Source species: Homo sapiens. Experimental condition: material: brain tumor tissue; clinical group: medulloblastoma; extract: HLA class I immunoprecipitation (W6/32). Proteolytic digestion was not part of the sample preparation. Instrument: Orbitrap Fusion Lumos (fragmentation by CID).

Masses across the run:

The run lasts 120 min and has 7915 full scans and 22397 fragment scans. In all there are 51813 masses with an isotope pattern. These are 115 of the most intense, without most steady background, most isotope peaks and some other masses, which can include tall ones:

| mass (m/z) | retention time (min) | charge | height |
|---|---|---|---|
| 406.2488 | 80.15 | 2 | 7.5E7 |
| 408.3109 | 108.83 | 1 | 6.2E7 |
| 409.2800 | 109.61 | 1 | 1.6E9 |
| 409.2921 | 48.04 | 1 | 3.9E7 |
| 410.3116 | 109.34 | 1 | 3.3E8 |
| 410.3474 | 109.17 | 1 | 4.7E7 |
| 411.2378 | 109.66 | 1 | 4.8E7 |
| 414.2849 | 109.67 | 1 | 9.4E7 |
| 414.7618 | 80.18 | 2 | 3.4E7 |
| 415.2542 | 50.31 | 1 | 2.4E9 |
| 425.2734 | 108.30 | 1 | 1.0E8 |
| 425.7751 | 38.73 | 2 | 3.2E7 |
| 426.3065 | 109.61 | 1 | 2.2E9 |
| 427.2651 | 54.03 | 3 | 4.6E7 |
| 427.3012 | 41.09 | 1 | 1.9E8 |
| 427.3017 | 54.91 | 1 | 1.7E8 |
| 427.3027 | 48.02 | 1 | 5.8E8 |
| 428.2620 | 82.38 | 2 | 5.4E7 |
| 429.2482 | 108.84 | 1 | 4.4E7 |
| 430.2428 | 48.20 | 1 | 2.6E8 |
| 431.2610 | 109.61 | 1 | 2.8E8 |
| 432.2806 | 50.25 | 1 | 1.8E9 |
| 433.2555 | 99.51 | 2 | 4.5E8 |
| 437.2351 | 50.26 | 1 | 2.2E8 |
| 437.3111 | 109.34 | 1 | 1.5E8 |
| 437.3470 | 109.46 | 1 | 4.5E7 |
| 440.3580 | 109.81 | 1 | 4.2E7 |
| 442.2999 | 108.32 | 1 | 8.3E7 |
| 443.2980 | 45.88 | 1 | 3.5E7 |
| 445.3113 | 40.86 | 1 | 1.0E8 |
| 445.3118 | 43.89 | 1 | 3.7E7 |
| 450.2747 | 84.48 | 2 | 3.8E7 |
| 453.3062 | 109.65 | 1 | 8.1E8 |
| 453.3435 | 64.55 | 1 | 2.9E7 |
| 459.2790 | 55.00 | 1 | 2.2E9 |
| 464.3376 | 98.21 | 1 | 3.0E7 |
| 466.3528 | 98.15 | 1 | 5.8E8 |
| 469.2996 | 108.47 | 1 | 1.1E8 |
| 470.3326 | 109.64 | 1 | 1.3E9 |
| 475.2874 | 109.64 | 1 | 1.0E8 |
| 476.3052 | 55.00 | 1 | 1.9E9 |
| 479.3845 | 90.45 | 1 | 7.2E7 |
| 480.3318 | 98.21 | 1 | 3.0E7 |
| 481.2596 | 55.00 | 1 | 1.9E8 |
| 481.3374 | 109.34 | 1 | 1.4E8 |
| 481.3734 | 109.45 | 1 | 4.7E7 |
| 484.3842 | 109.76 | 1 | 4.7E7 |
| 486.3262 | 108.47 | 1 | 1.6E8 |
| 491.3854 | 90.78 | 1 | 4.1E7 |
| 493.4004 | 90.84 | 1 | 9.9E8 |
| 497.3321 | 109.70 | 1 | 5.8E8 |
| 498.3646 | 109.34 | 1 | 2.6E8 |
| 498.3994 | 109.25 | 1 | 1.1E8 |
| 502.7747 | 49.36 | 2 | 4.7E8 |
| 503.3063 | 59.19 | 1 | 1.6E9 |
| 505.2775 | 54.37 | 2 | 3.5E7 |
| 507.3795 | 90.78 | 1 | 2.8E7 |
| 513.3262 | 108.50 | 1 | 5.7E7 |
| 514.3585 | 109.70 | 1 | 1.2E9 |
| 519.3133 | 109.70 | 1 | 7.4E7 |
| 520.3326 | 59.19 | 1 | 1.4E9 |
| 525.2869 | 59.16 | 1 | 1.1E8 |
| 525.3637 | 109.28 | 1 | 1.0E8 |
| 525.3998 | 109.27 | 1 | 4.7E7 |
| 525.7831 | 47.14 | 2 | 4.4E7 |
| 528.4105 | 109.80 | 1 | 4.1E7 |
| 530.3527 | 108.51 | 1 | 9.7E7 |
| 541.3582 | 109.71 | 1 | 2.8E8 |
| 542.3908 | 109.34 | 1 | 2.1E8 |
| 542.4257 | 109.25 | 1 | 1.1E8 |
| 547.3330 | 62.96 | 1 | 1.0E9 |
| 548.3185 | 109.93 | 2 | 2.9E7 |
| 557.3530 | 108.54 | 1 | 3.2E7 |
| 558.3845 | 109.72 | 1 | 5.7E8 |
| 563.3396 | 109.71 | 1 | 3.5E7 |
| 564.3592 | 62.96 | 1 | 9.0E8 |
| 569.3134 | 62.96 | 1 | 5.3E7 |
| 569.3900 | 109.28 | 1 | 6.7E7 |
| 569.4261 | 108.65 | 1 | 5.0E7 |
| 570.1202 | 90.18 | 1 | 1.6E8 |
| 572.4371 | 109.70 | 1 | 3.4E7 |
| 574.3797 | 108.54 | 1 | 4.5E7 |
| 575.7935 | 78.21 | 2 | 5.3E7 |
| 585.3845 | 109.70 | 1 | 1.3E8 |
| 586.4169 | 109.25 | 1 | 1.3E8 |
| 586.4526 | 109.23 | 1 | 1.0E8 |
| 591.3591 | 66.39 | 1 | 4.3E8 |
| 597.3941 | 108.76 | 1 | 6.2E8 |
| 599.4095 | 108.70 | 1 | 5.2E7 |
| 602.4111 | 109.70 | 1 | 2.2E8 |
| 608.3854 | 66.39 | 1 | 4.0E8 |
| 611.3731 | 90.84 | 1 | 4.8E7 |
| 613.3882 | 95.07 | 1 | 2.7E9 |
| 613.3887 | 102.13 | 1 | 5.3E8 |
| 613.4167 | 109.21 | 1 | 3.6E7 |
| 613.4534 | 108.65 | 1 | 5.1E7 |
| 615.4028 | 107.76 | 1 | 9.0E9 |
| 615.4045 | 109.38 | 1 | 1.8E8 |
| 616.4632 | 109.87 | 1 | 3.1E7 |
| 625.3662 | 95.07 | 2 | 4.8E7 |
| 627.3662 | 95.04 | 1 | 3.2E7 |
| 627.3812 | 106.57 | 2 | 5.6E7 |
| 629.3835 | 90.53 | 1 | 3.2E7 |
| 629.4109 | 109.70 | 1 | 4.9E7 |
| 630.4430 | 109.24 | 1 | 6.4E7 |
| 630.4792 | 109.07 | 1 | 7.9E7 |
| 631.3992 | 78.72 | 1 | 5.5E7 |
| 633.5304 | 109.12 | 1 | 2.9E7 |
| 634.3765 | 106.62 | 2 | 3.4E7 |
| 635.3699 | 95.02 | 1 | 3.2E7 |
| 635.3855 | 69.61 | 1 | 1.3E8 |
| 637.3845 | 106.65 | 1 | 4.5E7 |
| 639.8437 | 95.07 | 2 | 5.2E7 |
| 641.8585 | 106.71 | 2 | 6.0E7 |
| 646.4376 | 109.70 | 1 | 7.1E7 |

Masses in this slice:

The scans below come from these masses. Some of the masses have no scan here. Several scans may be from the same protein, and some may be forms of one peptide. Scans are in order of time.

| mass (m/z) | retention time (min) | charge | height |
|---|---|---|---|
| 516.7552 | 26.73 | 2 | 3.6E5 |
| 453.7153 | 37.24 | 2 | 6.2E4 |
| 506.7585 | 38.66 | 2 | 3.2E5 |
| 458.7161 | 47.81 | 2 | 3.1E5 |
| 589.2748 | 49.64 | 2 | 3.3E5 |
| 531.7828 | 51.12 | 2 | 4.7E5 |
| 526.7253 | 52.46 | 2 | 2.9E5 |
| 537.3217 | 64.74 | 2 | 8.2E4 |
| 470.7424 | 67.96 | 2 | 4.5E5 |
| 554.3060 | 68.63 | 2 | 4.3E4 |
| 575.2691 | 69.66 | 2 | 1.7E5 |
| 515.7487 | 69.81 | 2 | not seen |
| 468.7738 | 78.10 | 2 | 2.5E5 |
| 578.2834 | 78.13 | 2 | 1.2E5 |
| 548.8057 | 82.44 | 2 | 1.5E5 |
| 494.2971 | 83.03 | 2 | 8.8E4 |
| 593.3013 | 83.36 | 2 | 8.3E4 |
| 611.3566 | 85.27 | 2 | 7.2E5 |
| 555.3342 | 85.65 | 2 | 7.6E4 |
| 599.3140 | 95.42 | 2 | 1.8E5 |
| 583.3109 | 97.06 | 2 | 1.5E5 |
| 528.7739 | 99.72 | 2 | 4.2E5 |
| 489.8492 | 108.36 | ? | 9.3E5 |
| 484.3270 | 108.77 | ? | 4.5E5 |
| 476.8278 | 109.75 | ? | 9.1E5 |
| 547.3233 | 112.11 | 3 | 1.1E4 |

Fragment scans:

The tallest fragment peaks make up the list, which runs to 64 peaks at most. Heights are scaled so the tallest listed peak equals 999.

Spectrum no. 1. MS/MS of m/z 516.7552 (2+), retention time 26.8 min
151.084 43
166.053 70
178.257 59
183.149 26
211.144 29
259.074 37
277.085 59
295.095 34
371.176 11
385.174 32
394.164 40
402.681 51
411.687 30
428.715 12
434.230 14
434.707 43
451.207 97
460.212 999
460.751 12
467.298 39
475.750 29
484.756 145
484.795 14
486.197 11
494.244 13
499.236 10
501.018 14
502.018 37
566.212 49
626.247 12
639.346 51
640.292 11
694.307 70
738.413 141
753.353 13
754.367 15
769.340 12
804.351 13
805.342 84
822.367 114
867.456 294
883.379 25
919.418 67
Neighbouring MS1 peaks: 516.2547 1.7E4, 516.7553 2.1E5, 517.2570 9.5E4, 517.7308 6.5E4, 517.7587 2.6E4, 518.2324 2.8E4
Peak annotations: y1+ (166.053) | a2+ (183.149) | b2+ (211.144) | y2-H2O+ (277.085) | y2+ (295.095) | y3+ (394.164) | y7-H2O++ (402.681) | y7++ (411.687) | b8++ (434.230) | y8-H2O++ (451.207) | y8++ (460.212) | b4+ (467.298) | prec-CH4SO++ (484.756) | y5+ (566.212) | b6+ (639.346) | y6+ (694.307) | b7+ (738.413) | y7-H2O+ (804.351) | y7-NH3+ (805.342) | y7+ (822.367) | b8+ (867.456) | y8+ (919.418)
Best hit: LPQKGDVEM(ox) (0.99)

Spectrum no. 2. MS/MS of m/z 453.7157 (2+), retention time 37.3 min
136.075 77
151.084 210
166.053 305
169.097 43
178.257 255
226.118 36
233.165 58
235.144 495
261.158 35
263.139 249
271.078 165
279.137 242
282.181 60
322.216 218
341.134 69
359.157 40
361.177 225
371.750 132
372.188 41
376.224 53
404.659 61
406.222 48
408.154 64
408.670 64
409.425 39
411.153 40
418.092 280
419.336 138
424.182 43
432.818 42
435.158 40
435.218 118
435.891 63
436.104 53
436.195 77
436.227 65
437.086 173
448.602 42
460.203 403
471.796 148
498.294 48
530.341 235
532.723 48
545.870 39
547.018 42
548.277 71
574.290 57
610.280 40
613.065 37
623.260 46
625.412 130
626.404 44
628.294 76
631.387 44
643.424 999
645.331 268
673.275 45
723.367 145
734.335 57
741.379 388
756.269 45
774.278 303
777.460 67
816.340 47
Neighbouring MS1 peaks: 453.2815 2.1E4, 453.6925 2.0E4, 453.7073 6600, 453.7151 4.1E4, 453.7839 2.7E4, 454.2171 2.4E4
Peak annotations: y1+ (166.053) | b3-H2O+ (226.118) | y2+ (279.137) | int. PAI (282.181) | b4+ (359.157) | b5+ (460.203) | y5+ (548.277) | b7-H2O+ (610.280) | b7+ (628.294) | b8-H2O+ (723.367) | y7+ (734.335) | b8+ (741.379)
Best hit: TAADTPAIM(ox) (0.99)

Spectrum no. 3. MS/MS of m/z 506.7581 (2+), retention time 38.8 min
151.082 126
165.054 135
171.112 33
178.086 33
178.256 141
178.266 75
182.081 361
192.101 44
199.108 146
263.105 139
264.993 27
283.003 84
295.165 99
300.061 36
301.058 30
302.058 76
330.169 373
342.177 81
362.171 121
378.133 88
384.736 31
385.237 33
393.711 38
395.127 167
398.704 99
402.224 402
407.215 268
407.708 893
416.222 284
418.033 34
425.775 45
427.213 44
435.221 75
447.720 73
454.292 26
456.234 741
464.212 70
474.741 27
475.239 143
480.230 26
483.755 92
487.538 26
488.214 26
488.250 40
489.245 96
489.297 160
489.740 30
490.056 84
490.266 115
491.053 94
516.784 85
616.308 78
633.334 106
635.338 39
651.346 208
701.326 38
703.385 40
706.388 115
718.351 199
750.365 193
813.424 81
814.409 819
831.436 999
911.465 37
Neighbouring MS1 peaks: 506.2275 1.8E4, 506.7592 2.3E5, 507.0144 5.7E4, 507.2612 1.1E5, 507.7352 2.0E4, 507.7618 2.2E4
Peak annotations: a2+ (171.112) | y1+ (182.081) | b2+ (199.108) | y2+ (295.165) | int. GGNL (342.177) | b3+ (362.171) | b8-H2O++ (407.215) | y7++ (407.708) | b8++ (416.222) | y8-NH3++ (447.720) | y8++ (456.234) | b4+ (490.266) | y6+ (651.346) | b7-NH3+ (701.326) | b7+ (718.351) | b8-H2O+ (813.424) | y7+ (814.409) | b8+ (831.436) | y8+ (911.465)
Best hit: TPYKGGNLY (0.99)

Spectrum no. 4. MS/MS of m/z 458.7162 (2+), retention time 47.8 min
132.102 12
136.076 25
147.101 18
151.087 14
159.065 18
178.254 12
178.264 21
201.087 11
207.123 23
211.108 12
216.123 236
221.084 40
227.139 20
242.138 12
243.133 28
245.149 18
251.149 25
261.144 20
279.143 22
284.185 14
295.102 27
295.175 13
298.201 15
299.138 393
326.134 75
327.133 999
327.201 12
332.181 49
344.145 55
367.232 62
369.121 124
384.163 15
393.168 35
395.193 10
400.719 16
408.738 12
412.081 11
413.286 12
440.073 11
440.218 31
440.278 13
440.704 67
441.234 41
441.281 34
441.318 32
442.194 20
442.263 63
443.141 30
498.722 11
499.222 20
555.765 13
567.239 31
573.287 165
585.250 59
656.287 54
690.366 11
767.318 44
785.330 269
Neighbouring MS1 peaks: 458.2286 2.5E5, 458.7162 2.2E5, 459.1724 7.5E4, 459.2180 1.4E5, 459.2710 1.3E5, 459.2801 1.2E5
Peak annotations: y1+ (132.102) | b2-H2O+ (211.108) | y2-H2O+ (243.133) | y2+ (261.144) | b3-H2O+ (326.134) | y3+ (332.181) | b3+ (344.145) | int. PGSAE (442.194) | b6-H2O+ (567.239) | y6+ (573.287) | b6+ (585.250) | b7+ (656.287) | b8-H2O+ (767.318) | b8+ (785.330)
Best hit: EVDPGSAEL (0.99)

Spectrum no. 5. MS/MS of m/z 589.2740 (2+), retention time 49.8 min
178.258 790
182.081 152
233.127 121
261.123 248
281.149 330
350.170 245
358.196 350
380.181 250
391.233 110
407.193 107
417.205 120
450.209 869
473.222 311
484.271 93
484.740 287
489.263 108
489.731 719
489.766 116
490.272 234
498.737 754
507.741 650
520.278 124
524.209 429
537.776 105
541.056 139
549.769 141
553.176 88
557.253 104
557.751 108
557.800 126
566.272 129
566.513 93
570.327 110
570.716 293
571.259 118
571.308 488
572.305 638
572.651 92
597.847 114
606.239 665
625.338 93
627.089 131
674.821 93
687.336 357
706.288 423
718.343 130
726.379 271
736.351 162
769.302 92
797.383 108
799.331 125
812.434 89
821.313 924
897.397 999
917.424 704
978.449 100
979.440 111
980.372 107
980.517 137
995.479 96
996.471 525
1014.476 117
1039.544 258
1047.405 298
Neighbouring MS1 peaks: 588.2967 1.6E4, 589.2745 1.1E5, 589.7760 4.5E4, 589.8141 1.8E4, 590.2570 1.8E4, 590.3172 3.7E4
Peak annotations: y1+ (182.081) | a2+ (233.127) | b2+ (261.123) | y2+ (281.149) | y3-H2O+ (391.233) | int. DYK (407.193) | y7-H2O++ (450.209) | b8-H2O++ (489.731) | b8++ (498.737) | y8++ (507.741) | y4+ (572.305) | b5+ (606.239) | y5+ (687.336) | b6+ (769.302) | b7+ (897.397) | y7+ (917.424) | b8-H2O+ (978.449) | b8-NH3+ (979.440) | b8+ (996.471) | y8+ (1014.476)
Best hit: YPTEDYKVY (0.99)

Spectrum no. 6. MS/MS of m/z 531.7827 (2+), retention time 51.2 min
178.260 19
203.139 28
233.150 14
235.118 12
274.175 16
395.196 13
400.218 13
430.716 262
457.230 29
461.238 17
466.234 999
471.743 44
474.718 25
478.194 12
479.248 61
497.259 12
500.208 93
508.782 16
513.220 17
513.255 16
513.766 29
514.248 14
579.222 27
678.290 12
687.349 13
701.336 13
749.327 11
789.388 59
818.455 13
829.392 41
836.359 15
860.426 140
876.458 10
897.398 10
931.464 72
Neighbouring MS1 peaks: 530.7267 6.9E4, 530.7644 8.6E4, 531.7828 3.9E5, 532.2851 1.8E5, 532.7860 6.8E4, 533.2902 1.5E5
Peak annotations: y2+ (203.139) | b2+ (235.118) | y3+ (274.175) | b8++ (395.196) | b9++ (430.716) | b10-H2O++ (457.230) | b10++ (466.234) | b8+ (789.388) | b9+ (860.426) | b10+ (931.464)
Best hit: HPEPASGLAAL (0.90)

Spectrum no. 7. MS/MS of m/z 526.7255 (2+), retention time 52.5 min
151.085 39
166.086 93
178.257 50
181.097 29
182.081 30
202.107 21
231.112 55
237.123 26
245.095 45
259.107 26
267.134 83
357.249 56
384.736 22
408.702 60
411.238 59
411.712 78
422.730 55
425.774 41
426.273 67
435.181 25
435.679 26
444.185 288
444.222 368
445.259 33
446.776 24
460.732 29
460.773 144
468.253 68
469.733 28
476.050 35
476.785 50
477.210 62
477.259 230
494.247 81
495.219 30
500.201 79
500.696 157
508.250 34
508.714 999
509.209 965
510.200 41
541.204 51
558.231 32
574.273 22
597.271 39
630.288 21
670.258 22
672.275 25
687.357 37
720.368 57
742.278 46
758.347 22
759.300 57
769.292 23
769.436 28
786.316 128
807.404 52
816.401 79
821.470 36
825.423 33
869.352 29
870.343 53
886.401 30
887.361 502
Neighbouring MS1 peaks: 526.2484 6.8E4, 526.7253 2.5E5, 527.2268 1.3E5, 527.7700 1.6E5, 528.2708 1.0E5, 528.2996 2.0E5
Peak annotations: y1+ (166.086) | a2+ (231.112) | b2+ (259.107) | y2+ (267.134) | y4-H2O+ (477.210) | y4+ (495.219) | b5-NH3+ (541.204) | b5+ (558.231) | b6+ (672.275) | b7-NH3+ (769.292) | b7+ (786.316) | b8-H2O+ (869.352) | b8-NH3+ (870.343) | b8+ (887.361)
Best hit: (pyro)-QFNGQNNTF (0.99)

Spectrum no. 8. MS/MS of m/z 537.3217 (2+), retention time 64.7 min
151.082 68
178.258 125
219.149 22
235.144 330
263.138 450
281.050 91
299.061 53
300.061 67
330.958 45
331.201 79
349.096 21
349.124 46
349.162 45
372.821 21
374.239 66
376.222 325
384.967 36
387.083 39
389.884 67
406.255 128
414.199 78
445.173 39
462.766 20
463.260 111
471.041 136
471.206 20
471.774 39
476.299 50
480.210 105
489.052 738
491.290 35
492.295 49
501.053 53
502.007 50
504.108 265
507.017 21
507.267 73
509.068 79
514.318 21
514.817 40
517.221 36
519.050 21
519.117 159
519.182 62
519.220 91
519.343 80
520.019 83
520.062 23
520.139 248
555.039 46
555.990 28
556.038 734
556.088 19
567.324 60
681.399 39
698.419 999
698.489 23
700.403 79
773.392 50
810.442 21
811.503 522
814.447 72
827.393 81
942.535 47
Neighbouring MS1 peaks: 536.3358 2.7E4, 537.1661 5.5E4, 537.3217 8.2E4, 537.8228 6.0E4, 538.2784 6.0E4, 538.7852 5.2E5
Peak annotations: a2+ (235.144) | b2+ (263.138) | y3+ (374.239) | b3+ (376.222) | y7++ (406.255) | b8-H2O++ (462.766) | b8-NH3++ (463.260) | b8++ (471.774) | int. PNINK (567.324) | y6-NH3+ (681.399) | y6+ (698.419) | b6+ (700.403) | y7+ (811.503) | b7+ (814.447) | b8+ (942.535)
Best hit: VYLPNINKI (0.99)

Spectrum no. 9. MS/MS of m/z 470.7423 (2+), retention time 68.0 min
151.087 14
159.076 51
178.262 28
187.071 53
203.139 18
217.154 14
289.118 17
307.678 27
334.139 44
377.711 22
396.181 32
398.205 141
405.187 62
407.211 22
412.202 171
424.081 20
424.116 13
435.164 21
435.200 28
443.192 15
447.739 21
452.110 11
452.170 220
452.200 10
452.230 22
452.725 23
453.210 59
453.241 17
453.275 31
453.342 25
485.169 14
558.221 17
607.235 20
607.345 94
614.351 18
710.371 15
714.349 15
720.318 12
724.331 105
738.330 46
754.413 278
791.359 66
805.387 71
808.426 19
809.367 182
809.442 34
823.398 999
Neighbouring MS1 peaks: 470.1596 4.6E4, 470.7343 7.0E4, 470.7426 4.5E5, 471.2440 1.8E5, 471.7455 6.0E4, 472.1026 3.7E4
Peak annotations: a2+ (159.076) | b2+ (187.071) | y2+ (217.154) | b3+ (334.139) | y6++ (377.711) | b7++ (412.202) | y5+ (607.345) | b6+ (724.331) | y6+ (754.413) | b7-H2O+ (805.387) | y7-NH3+ (808.426) | b7+ (823.398)
Best hit: DAFKDFVV (0.80) / another sequence or form (0.20)

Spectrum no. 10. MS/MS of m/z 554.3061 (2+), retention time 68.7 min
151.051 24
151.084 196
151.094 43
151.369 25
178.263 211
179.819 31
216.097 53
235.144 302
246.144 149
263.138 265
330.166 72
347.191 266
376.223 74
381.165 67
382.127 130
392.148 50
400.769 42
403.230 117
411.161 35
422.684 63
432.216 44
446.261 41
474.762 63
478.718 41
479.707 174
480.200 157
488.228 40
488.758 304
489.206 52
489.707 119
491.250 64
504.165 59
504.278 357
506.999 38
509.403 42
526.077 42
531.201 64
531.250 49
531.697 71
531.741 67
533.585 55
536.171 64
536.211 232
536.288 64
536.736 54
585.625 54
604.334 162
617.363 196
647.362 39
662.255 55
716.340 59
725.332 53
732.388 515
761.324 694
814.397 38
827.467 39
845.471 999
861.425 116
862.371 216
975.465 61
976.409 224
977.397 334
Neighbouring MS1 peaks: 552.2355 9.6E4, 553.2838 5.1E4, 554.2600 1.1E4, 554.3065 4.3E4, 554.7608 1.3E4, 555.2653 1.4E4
Peak annotations: a2+ (235.144) | b2+ (263.138) | int. DIT (330.166) | b3+ (376.223) | y3+ (403.230) | b8++ (488.758) | b4+ (491.250) | y4+ (504.278) | b5+ (604.334) | y5+ (617.363) | y6+ (732.388) | y7-H2O+ (827.467) | y7+ (845.471)
Best hit: VYLDITDRL (0.99)
Probably co-isolated: HFDDFVTNL (2+, m/z 554.26): y2+ (246.144) | y3+ (347.191) | y4+ (446.261) | b5+ (662.255) | b6+ (761.324) | b7+ (862.371) | b8+ (976.409)

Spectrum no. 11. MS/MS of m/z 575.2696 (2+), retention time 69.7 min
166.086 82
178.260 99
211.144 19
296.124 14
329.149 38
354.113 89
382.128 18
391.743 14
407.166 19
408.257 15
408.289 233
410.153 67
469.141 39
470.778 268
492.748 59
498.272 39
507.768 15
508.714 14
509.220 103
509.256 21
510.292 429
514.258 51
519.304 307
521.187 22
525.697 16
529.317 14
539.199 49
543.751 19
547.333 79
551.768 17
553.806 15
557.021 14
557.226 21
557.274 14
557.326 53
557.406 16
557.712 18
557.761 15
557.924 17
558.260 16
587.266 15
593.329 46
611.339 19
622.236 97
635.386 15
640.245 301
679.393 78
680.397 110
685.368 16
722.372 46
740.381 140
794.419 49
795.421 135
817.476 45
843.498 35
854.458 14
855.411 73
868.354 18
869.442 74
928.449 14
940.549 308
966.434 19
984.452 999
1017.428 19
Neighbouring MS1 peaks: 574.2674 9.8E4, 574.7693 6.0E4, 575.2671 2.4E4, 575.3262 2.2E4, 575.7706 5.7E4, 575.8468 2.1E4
Peak annotations: y1+ (166.086) | b2+ (211.144) | y3+ (410.153) | b5+ (510.292) | y4-H2O+ (521.187) | y4+ (539.199) | b6-H2O+ (593.329) | b6+ (611.339) | y5-H2O+ (622.236) | y5+ (640.245) | b7-H2O+ (722.372) | b7+ (740.381) | b8+ (855.411) | y7+ (868.354) | b9-H2O+ (966.434) | b9+ (984.452)
Best hit: LPADITEDEF (0.99)

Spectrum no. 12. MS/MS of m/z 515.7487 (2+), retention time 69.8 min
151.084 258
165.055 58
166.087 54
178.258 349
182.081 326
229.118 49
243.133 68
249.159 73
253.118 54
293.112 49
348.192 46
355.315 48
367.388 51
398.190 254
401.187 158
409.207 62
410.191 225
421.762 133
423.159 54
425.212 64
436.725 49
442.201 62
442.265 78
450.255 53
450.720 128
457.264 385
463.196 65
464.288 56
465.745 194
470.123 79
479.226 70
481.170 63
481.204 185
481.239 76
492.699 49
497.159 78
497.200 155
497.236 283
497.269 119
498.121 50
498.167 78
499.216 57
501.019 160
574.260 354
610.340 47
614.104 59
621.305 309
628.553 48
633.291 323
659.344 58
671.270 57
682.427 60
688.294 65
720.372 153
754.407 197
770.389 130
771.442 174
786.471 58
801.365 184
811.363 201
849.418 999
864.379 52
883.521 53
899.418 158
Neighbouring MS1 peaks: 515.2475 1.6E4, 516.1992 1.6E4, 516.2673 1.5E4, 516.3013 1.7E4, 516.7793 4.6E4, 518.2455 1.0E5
Peak annotations: y1+ (182.081) | y2-H2O+ (293.112) | y3+ (410.191) | b6+ (621.305) | y6+ (671.270) | b7+ (720.372) | b8+ (849.418)
Best hit: LVFGGM(ox)VEY (0.95)

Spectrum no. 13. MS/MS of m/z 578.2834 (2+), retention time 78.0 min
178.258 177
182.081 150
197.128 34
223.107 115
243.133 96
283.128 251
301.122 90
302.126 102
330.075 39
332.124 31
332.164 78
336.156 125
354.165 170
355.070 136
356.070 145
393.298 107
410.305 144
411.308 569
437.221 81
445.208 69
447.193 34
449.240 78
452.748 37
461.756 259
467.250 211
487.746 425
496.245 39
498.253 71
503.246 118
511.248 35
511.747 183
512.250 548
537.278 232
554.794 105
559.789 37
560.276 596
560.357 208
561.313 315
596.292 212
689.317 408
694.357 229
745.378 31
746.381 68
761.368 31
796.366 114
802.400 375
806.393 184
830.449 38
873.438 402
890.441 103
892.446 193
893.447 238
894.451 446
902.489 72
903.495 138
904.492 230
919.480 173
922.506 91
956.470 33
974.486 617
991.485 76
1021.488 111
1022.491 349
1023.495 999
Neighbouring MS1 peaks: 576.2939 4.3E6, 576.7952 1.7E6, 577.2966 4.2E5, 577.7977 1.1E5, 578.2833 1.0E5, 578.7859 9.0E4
Peak annotations: y1+ (182.081) | y2+ (283.128) | b3+ (332.164) | y3-H2O+ (336.156) | y3+ (354.165) | b4+ (447.193) | y4-H2O+ (449.240) | y4+ (467.250) | b5+ (560.276) | y5+ (596.292) | b6+ (689.317) | b7+ (802.400) | y7-H2O+ (806.393) | b8+ (873.438) | y8-H2O+ (919.480) | b9-H2O+ (956.470) | b9+ (974.486)
Best hit: M(ox)ALDIEIATY (0.99)

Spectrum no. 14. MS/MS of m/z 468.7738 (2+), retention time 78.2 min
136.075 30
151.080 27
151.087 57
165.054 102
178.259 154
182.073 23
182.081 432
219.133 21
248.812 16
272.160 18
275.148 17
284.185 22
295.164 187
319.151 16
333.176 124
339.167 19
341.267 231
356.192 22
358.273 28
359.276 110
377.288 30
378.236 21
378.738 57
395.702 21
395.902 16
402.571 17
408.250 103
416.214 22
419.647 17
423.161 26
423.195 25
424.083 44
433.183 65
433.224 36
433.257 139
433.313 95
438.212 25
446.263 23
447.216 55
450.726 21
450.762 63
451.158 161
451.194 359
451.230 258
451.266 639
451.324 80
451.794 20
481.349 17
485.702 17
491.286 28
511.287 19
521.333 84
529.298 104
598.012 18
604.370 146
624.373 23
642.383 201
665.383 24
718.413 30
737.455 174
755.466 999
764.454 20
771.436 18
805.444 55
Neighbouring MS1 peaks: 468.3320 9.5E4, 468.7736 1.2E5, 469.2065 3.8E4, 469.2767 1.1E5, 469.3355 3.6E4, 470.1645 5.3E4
Peak annotations: imm. Y (136.075) | y1+ (182.081) | b3+ (272.160) | y2+ (295.164) | y3+ (408.250) | b5+ (416.214) | b6-H2O+ (511.287) | y4+ (521.333) | b6+ (529.298) | b7-H2O+ (624.373) | b7+ (642.383) | y6+ (665.383) | b8-H2O+ (737.455) | b8+ (755.466) | y7+ (764.454)
Best hit: TAVGSILLY (0.99)

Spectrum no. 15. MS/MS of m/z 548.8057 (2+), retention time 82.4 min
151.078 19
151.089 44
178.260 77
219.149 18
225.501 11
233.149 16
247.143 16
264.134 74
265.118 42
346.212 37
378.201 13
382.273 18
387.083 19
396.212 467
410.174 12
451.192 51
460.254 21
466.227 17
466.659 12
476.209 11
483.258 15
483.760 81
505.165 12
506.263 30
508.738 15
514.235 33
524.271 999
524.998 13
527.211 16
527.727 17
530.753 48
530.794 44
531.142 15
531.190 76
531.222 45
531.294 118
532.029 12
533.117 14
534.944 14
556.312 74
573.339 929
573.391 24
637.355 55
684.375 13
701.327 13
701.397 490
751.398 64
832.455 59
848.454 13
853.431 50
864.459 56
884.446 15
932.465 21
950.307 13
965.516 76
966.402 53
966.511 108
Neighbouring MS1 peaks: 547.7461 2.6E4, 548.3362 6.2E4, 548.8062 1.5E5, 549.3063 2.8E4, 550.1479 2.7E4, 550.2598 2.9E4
Peak annotations: a2+ (219.149) | y2+ (233.149) | b2+ (247.143) | int. YT (265.118) | b3+ (346.212) | y3-H2O+ (378.201) | y3+ (396.212) | b4+ (460.254) | y4-H2O+ (506.263) | y4+ (524.271) | b5-NH3+ (556.312) | b5+ (573.339) | y5+ (637.355) | b6-NH3+ (684.375) | b6+ (701.397) | y6+ (751.398) | y7-H2O+ (832.455) | b7+ (864.459) | b8+ (965.516)
Best hit: VFVNIQYTL (0.99)

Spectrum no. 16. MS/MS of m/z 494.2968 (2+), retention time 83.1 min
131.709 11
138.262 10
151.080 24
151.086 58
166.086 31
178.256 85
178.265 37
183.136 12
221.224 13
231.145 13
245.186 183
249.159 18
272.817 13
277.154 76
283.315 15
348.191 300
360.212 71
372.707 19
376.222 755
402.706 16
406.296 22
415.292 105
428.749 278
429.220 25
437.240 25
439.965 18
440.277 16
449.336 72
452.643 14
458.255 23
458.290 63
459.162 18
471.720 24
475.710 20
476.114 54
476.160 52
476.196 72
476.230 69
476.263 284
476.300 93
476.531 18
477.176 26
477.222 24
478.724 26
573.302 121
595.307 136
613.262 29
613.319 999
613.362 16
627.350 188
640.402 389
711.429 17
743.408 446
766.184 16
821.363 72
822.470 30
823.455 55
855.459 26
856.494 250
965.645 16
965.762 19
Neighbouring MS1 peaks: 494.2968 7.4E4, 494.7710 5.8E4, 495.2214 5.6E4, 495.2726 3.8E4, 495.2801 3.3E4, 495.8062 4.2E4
Peak annotations: y2+ (245.186) | a2+ (249.159) | b2+ (277.154) | b3+ (348.191) | y4+ (415.292) | b5+ (573.302) | y6+ (640.402) | b7+ (743.408) | b8+ (856.494)
Best hit: IYAPQGLLL (0.99)

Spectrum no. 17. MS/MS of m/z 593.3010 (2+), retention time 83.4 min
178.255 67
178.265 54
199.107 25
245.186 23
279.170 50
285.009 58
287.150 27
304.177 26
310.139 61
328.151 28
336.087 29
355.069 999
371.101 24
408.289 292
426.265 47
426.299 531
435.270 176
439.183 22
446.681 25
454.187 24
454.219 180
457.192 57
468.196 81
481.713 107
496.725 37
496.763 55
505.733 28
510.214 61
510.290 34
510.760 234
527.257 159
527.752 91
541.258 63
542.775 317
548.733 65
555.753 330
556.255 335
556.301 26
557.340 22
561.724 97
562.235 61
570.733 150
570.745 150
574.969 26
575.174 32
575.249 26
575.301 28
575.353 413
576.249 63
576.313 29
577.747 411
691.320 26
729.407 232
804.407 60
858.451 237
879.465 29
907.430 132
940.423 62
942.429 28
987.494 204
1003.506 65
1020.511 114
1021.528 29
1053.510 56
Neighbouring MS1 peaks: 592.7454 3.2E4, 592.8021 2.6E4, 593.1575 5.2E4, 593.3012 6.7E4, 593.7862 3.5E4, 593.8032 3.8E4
Peak annotations: b2+ (199.107) | y2+ (279.170) | b3-H2O+ (310.139) | b3+ (328.151) | y3+ (435.270) | b4-H2O+ (439.183) | b7++ (454.219) | b4+ (457.192) | b8++ (510.760) | y8++ (542.775) | y5+ (729.407) | y6+ (858.451) | b7+ (907.430) | y7+ (987.494) | b8+ (1020.511)
Best hit: TPEEFFRIF (0.99)

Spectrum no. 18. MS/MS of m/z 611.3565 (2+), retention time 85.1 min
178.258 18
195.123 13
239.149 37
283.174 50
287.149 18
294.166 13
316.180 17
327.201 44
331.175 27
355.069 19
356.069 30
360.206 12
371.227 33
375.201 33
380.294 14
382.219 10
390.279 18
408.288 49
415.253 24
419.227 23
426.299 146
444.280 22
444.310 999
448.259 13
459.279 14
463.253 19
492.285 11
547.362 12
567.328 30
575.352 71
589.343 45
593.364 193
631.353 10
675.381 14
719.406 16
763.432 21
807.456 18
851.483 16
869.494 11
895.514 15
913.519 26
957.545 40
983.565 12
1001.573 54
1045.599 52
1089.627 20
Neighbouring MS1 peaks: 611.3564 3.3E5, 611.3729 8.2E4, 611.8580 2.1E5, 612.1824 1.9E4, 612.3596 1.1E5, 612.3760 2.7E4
Peak annotations: -
Best hit: no reliable match

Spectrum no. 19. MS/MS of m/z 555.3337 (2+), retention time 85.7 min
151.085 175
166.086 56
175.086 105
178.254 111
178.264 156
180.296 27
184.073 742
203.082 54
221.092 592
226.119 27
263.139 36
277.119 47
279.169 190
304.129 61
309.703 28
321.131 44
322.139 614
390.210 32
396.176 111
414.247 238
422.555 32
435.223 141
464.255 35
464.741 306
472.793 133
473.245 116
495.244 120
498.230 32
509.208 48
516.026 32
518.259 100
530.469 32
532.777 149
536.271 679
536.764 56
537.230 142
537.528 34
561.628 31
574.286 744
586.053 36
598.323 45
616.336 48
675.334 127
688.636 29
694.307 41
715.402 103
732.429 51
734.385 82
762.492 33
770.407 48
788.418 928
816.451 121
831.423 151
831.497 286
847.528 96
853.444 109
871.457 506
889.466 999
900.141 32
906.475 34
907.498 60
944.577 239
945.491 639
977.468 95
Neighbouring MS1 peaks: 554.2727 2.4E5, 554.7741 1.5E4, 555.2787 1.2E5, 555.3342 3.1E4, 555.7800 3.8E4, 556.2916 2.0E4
Peak annotations: y1+ (166.086) | b2+ (263.139) | y2+ (279.169) | b8++ (472.793) | b6-NH3+ (715.402) | b6+ (732.429) | b7+ (831.497) | y7+ (847.528) | b8+ (944.577)
Best hit: VYKDLLVLF (0.70) / another sequence or form (0.30)

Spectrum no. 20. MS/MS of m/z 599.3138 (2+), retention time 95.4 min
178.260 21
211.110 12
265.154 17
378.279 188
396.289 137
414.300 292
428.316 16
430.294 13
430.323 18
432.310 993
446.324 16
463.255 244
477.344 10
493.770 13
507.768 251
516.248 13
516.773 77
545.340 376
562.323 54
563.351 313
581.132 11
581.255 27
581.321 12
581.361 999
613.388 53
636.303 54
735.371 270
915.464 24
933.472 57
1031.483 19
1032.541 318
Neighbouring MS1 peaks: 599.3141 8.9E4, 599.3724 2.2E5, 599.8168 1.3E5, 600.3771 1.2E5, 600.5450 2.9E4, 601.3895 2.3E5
Peak annotations: y2+ (265.154) | y4+ (463.255) | y5+ (562.323) | b5+ (636.303) | b6+ (735.371) | b8-H2O+ (915.464) | b8+ (933.472) | b9+ (1032.541)
Best hit: FPEVYVPTVF (0.90)

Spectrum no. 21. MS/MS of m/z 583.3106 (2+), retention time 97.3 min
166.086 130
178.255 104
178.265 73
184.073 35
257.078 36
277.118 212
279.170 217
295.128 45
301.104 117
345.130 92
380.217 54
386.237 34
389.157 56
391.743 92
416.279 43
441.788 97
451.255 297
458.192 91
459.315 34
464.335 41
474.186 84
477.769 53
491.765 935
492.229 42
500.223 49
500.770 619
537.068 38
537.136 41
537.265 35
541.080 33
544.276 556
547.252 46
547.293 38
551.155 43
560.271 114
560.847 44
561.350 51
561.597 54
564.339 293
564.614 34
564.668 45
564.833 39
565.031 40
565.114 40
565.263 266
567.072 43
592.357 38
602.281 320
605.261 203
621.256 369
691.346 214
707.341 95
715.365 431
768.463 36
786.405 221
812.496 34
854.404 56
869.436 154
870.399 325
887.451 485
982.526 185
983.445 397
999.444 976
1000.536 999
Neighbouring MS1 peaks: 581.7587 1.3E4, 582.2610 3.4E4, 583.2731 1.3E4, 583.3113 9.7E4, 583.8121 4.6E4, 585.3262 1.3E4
Peak annotations: y1+ (166.086) | y2+ (279.170) | y3+ (380.217) | y4+ (451.255) | y5+ (564.339) | b5+ (602.281) | b6+ (715.365) | b7+ (786.405) | b8-H2O+ (869.436) | b8+ (887.451) | b9-H2O+ (982.526) | b9+ (1000.536)
Best hit: FPEEVIATIF (0.98)

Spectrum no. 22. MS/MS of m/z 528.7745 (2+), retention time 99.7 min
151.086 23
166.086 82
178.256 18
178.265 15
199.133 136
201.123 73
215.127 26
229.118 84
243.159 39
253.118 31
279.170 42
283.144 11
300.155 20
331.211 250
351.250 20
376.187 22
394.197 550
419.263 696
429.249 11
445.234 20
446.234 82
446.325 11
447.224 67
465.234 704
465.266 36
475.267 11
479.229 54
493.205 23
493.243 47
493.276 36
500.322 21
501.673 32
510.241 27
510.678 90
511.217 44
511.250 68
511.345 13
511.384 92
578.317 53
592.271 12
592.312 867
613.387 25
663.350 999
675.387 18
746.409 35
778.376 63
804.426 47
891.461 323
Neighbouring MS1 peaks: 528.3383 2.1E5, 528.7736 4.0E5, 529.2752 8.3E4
Peak annotations: y1+ (166.086) | int. DL-CO (201.123) | int. DL (229.118) | y2+ (279.170) | a2+ (283.144) | int. IAD (300.155) | y3-H2O+ (376.187) | y3+ (394.197) | y4-H2O+ (447.224) | y4+ (465.234) | b4+ (479.229) | y5+ (578.317) | b5+ (592.312) | b6+ (663.350) | y7+ (746.409) | b7+ (778.376) | b8+ (891.461)
Best hit: FYPAIADLF (0.99)

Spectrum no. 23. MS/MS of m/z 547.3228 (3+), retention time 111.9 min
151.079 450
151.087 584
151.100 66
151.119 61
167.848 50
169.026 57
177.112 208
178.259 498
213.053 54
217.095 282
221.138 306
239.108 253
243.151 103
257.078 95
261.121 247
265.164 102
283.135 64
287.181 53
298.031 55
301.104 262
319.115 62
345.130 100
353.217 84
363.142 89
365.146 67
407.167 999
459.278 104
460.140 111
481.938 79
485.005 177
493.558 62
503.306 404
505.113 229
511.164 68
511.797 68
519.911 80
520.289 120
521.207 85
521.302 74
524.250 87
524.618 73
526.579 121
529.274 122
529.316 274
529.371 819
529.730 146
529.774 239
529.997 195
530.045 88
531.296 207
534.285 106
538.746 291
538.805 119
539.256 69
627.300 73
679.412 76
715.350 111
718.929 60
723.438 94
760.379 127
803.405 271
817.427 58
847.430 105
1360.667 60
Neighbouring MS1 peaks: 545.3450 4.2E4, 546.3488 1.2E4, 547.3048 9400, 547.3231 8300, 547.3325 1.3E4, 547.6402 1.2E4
Peak annotations: -
Best hit: unknown

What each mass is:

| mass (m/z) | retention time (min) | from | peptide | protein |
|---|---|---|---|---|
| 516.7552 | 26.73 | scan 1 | LPQKGDVEM(ox) | DNMT1 |
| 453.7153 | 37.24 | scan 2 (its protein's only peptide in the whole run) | TAADTPAIM(ox) | PREPL (rests on one peptide) |
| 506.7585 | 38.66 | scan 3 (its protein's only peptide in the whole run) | TPYKGGNLY | GOLGA4 (rests on one peptide) |
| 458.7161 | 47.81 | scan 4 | EVDPGSAEL | FASN |
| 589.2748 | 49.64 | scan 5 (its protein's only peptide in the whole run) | YPTEDYKVY | TRAPPC2L (rests on one peptide) |
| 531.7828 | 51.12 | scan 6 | HPEPASGLAAL | FASN |
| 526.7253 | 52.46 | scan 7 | (pyro)-QFNGQNNTF | ZMIZ1 |
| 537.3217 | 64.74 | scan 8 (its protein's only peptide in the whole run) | VYLPNINKI | RHOBTB1 (rests on one peptide) |
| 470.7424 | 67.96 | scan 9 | DAFKDFVV (uncertain) | KITLG, if the peptide is right |
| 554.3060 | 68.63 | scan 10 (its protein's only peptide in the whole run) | VYLDITDRL | CDC14B (rests on one peptide) |
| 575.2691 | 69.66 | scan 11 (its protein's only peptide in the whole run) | LPADITEDEF | SFPQ (rests on one peptide) |
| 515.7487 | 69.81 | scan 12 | LVFGGM(ox)VEY | HCFC1 (or a close relative) |
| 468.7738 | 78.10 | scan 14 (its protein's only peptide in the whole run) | TAVGSILLY | WDR43 (rests on one peptide) |
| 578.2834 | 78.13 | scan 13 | M(ox)ALDIEIATY | VIM (or a close relative) |
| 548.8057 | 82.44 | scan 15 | VFVNIQYTL | VPS26C |
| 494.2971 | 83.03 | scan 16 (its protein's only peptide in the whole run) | IYAPQGLLL | GOLGA7 (rests on one peptide) |
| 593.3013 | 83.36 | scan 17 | TPEEFFRIF | KITLG |
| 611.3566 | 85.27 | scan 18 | unlabelled | - |
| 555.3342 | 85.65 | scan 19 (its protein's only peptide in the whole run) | VYKDLLVLF (uncertain) | FBXO42, if the peptide is right (rests on one peptide) |
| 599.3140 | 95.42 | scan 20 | FPEVYVPTVF | RHOA (or a close relative) |
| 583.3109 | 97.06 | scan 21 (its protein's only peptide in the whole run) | FPEEVIATIF | INSIG1 (rests on one peptide) |
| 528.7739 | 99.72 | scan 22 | FYPAIADLF | P3H4 |
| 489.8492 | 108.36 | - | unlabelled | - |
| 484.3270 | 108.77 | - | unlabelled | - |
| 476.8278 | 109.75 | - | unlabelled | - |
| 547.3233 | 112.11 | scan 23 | unlabelled | - |

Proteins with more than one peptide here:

- Scans 4 and 6: 2 peptides of Fatty acid synthase (FASN, P49327). These scans cover residues 331-341 and 1485-1493 of its 2511 residues.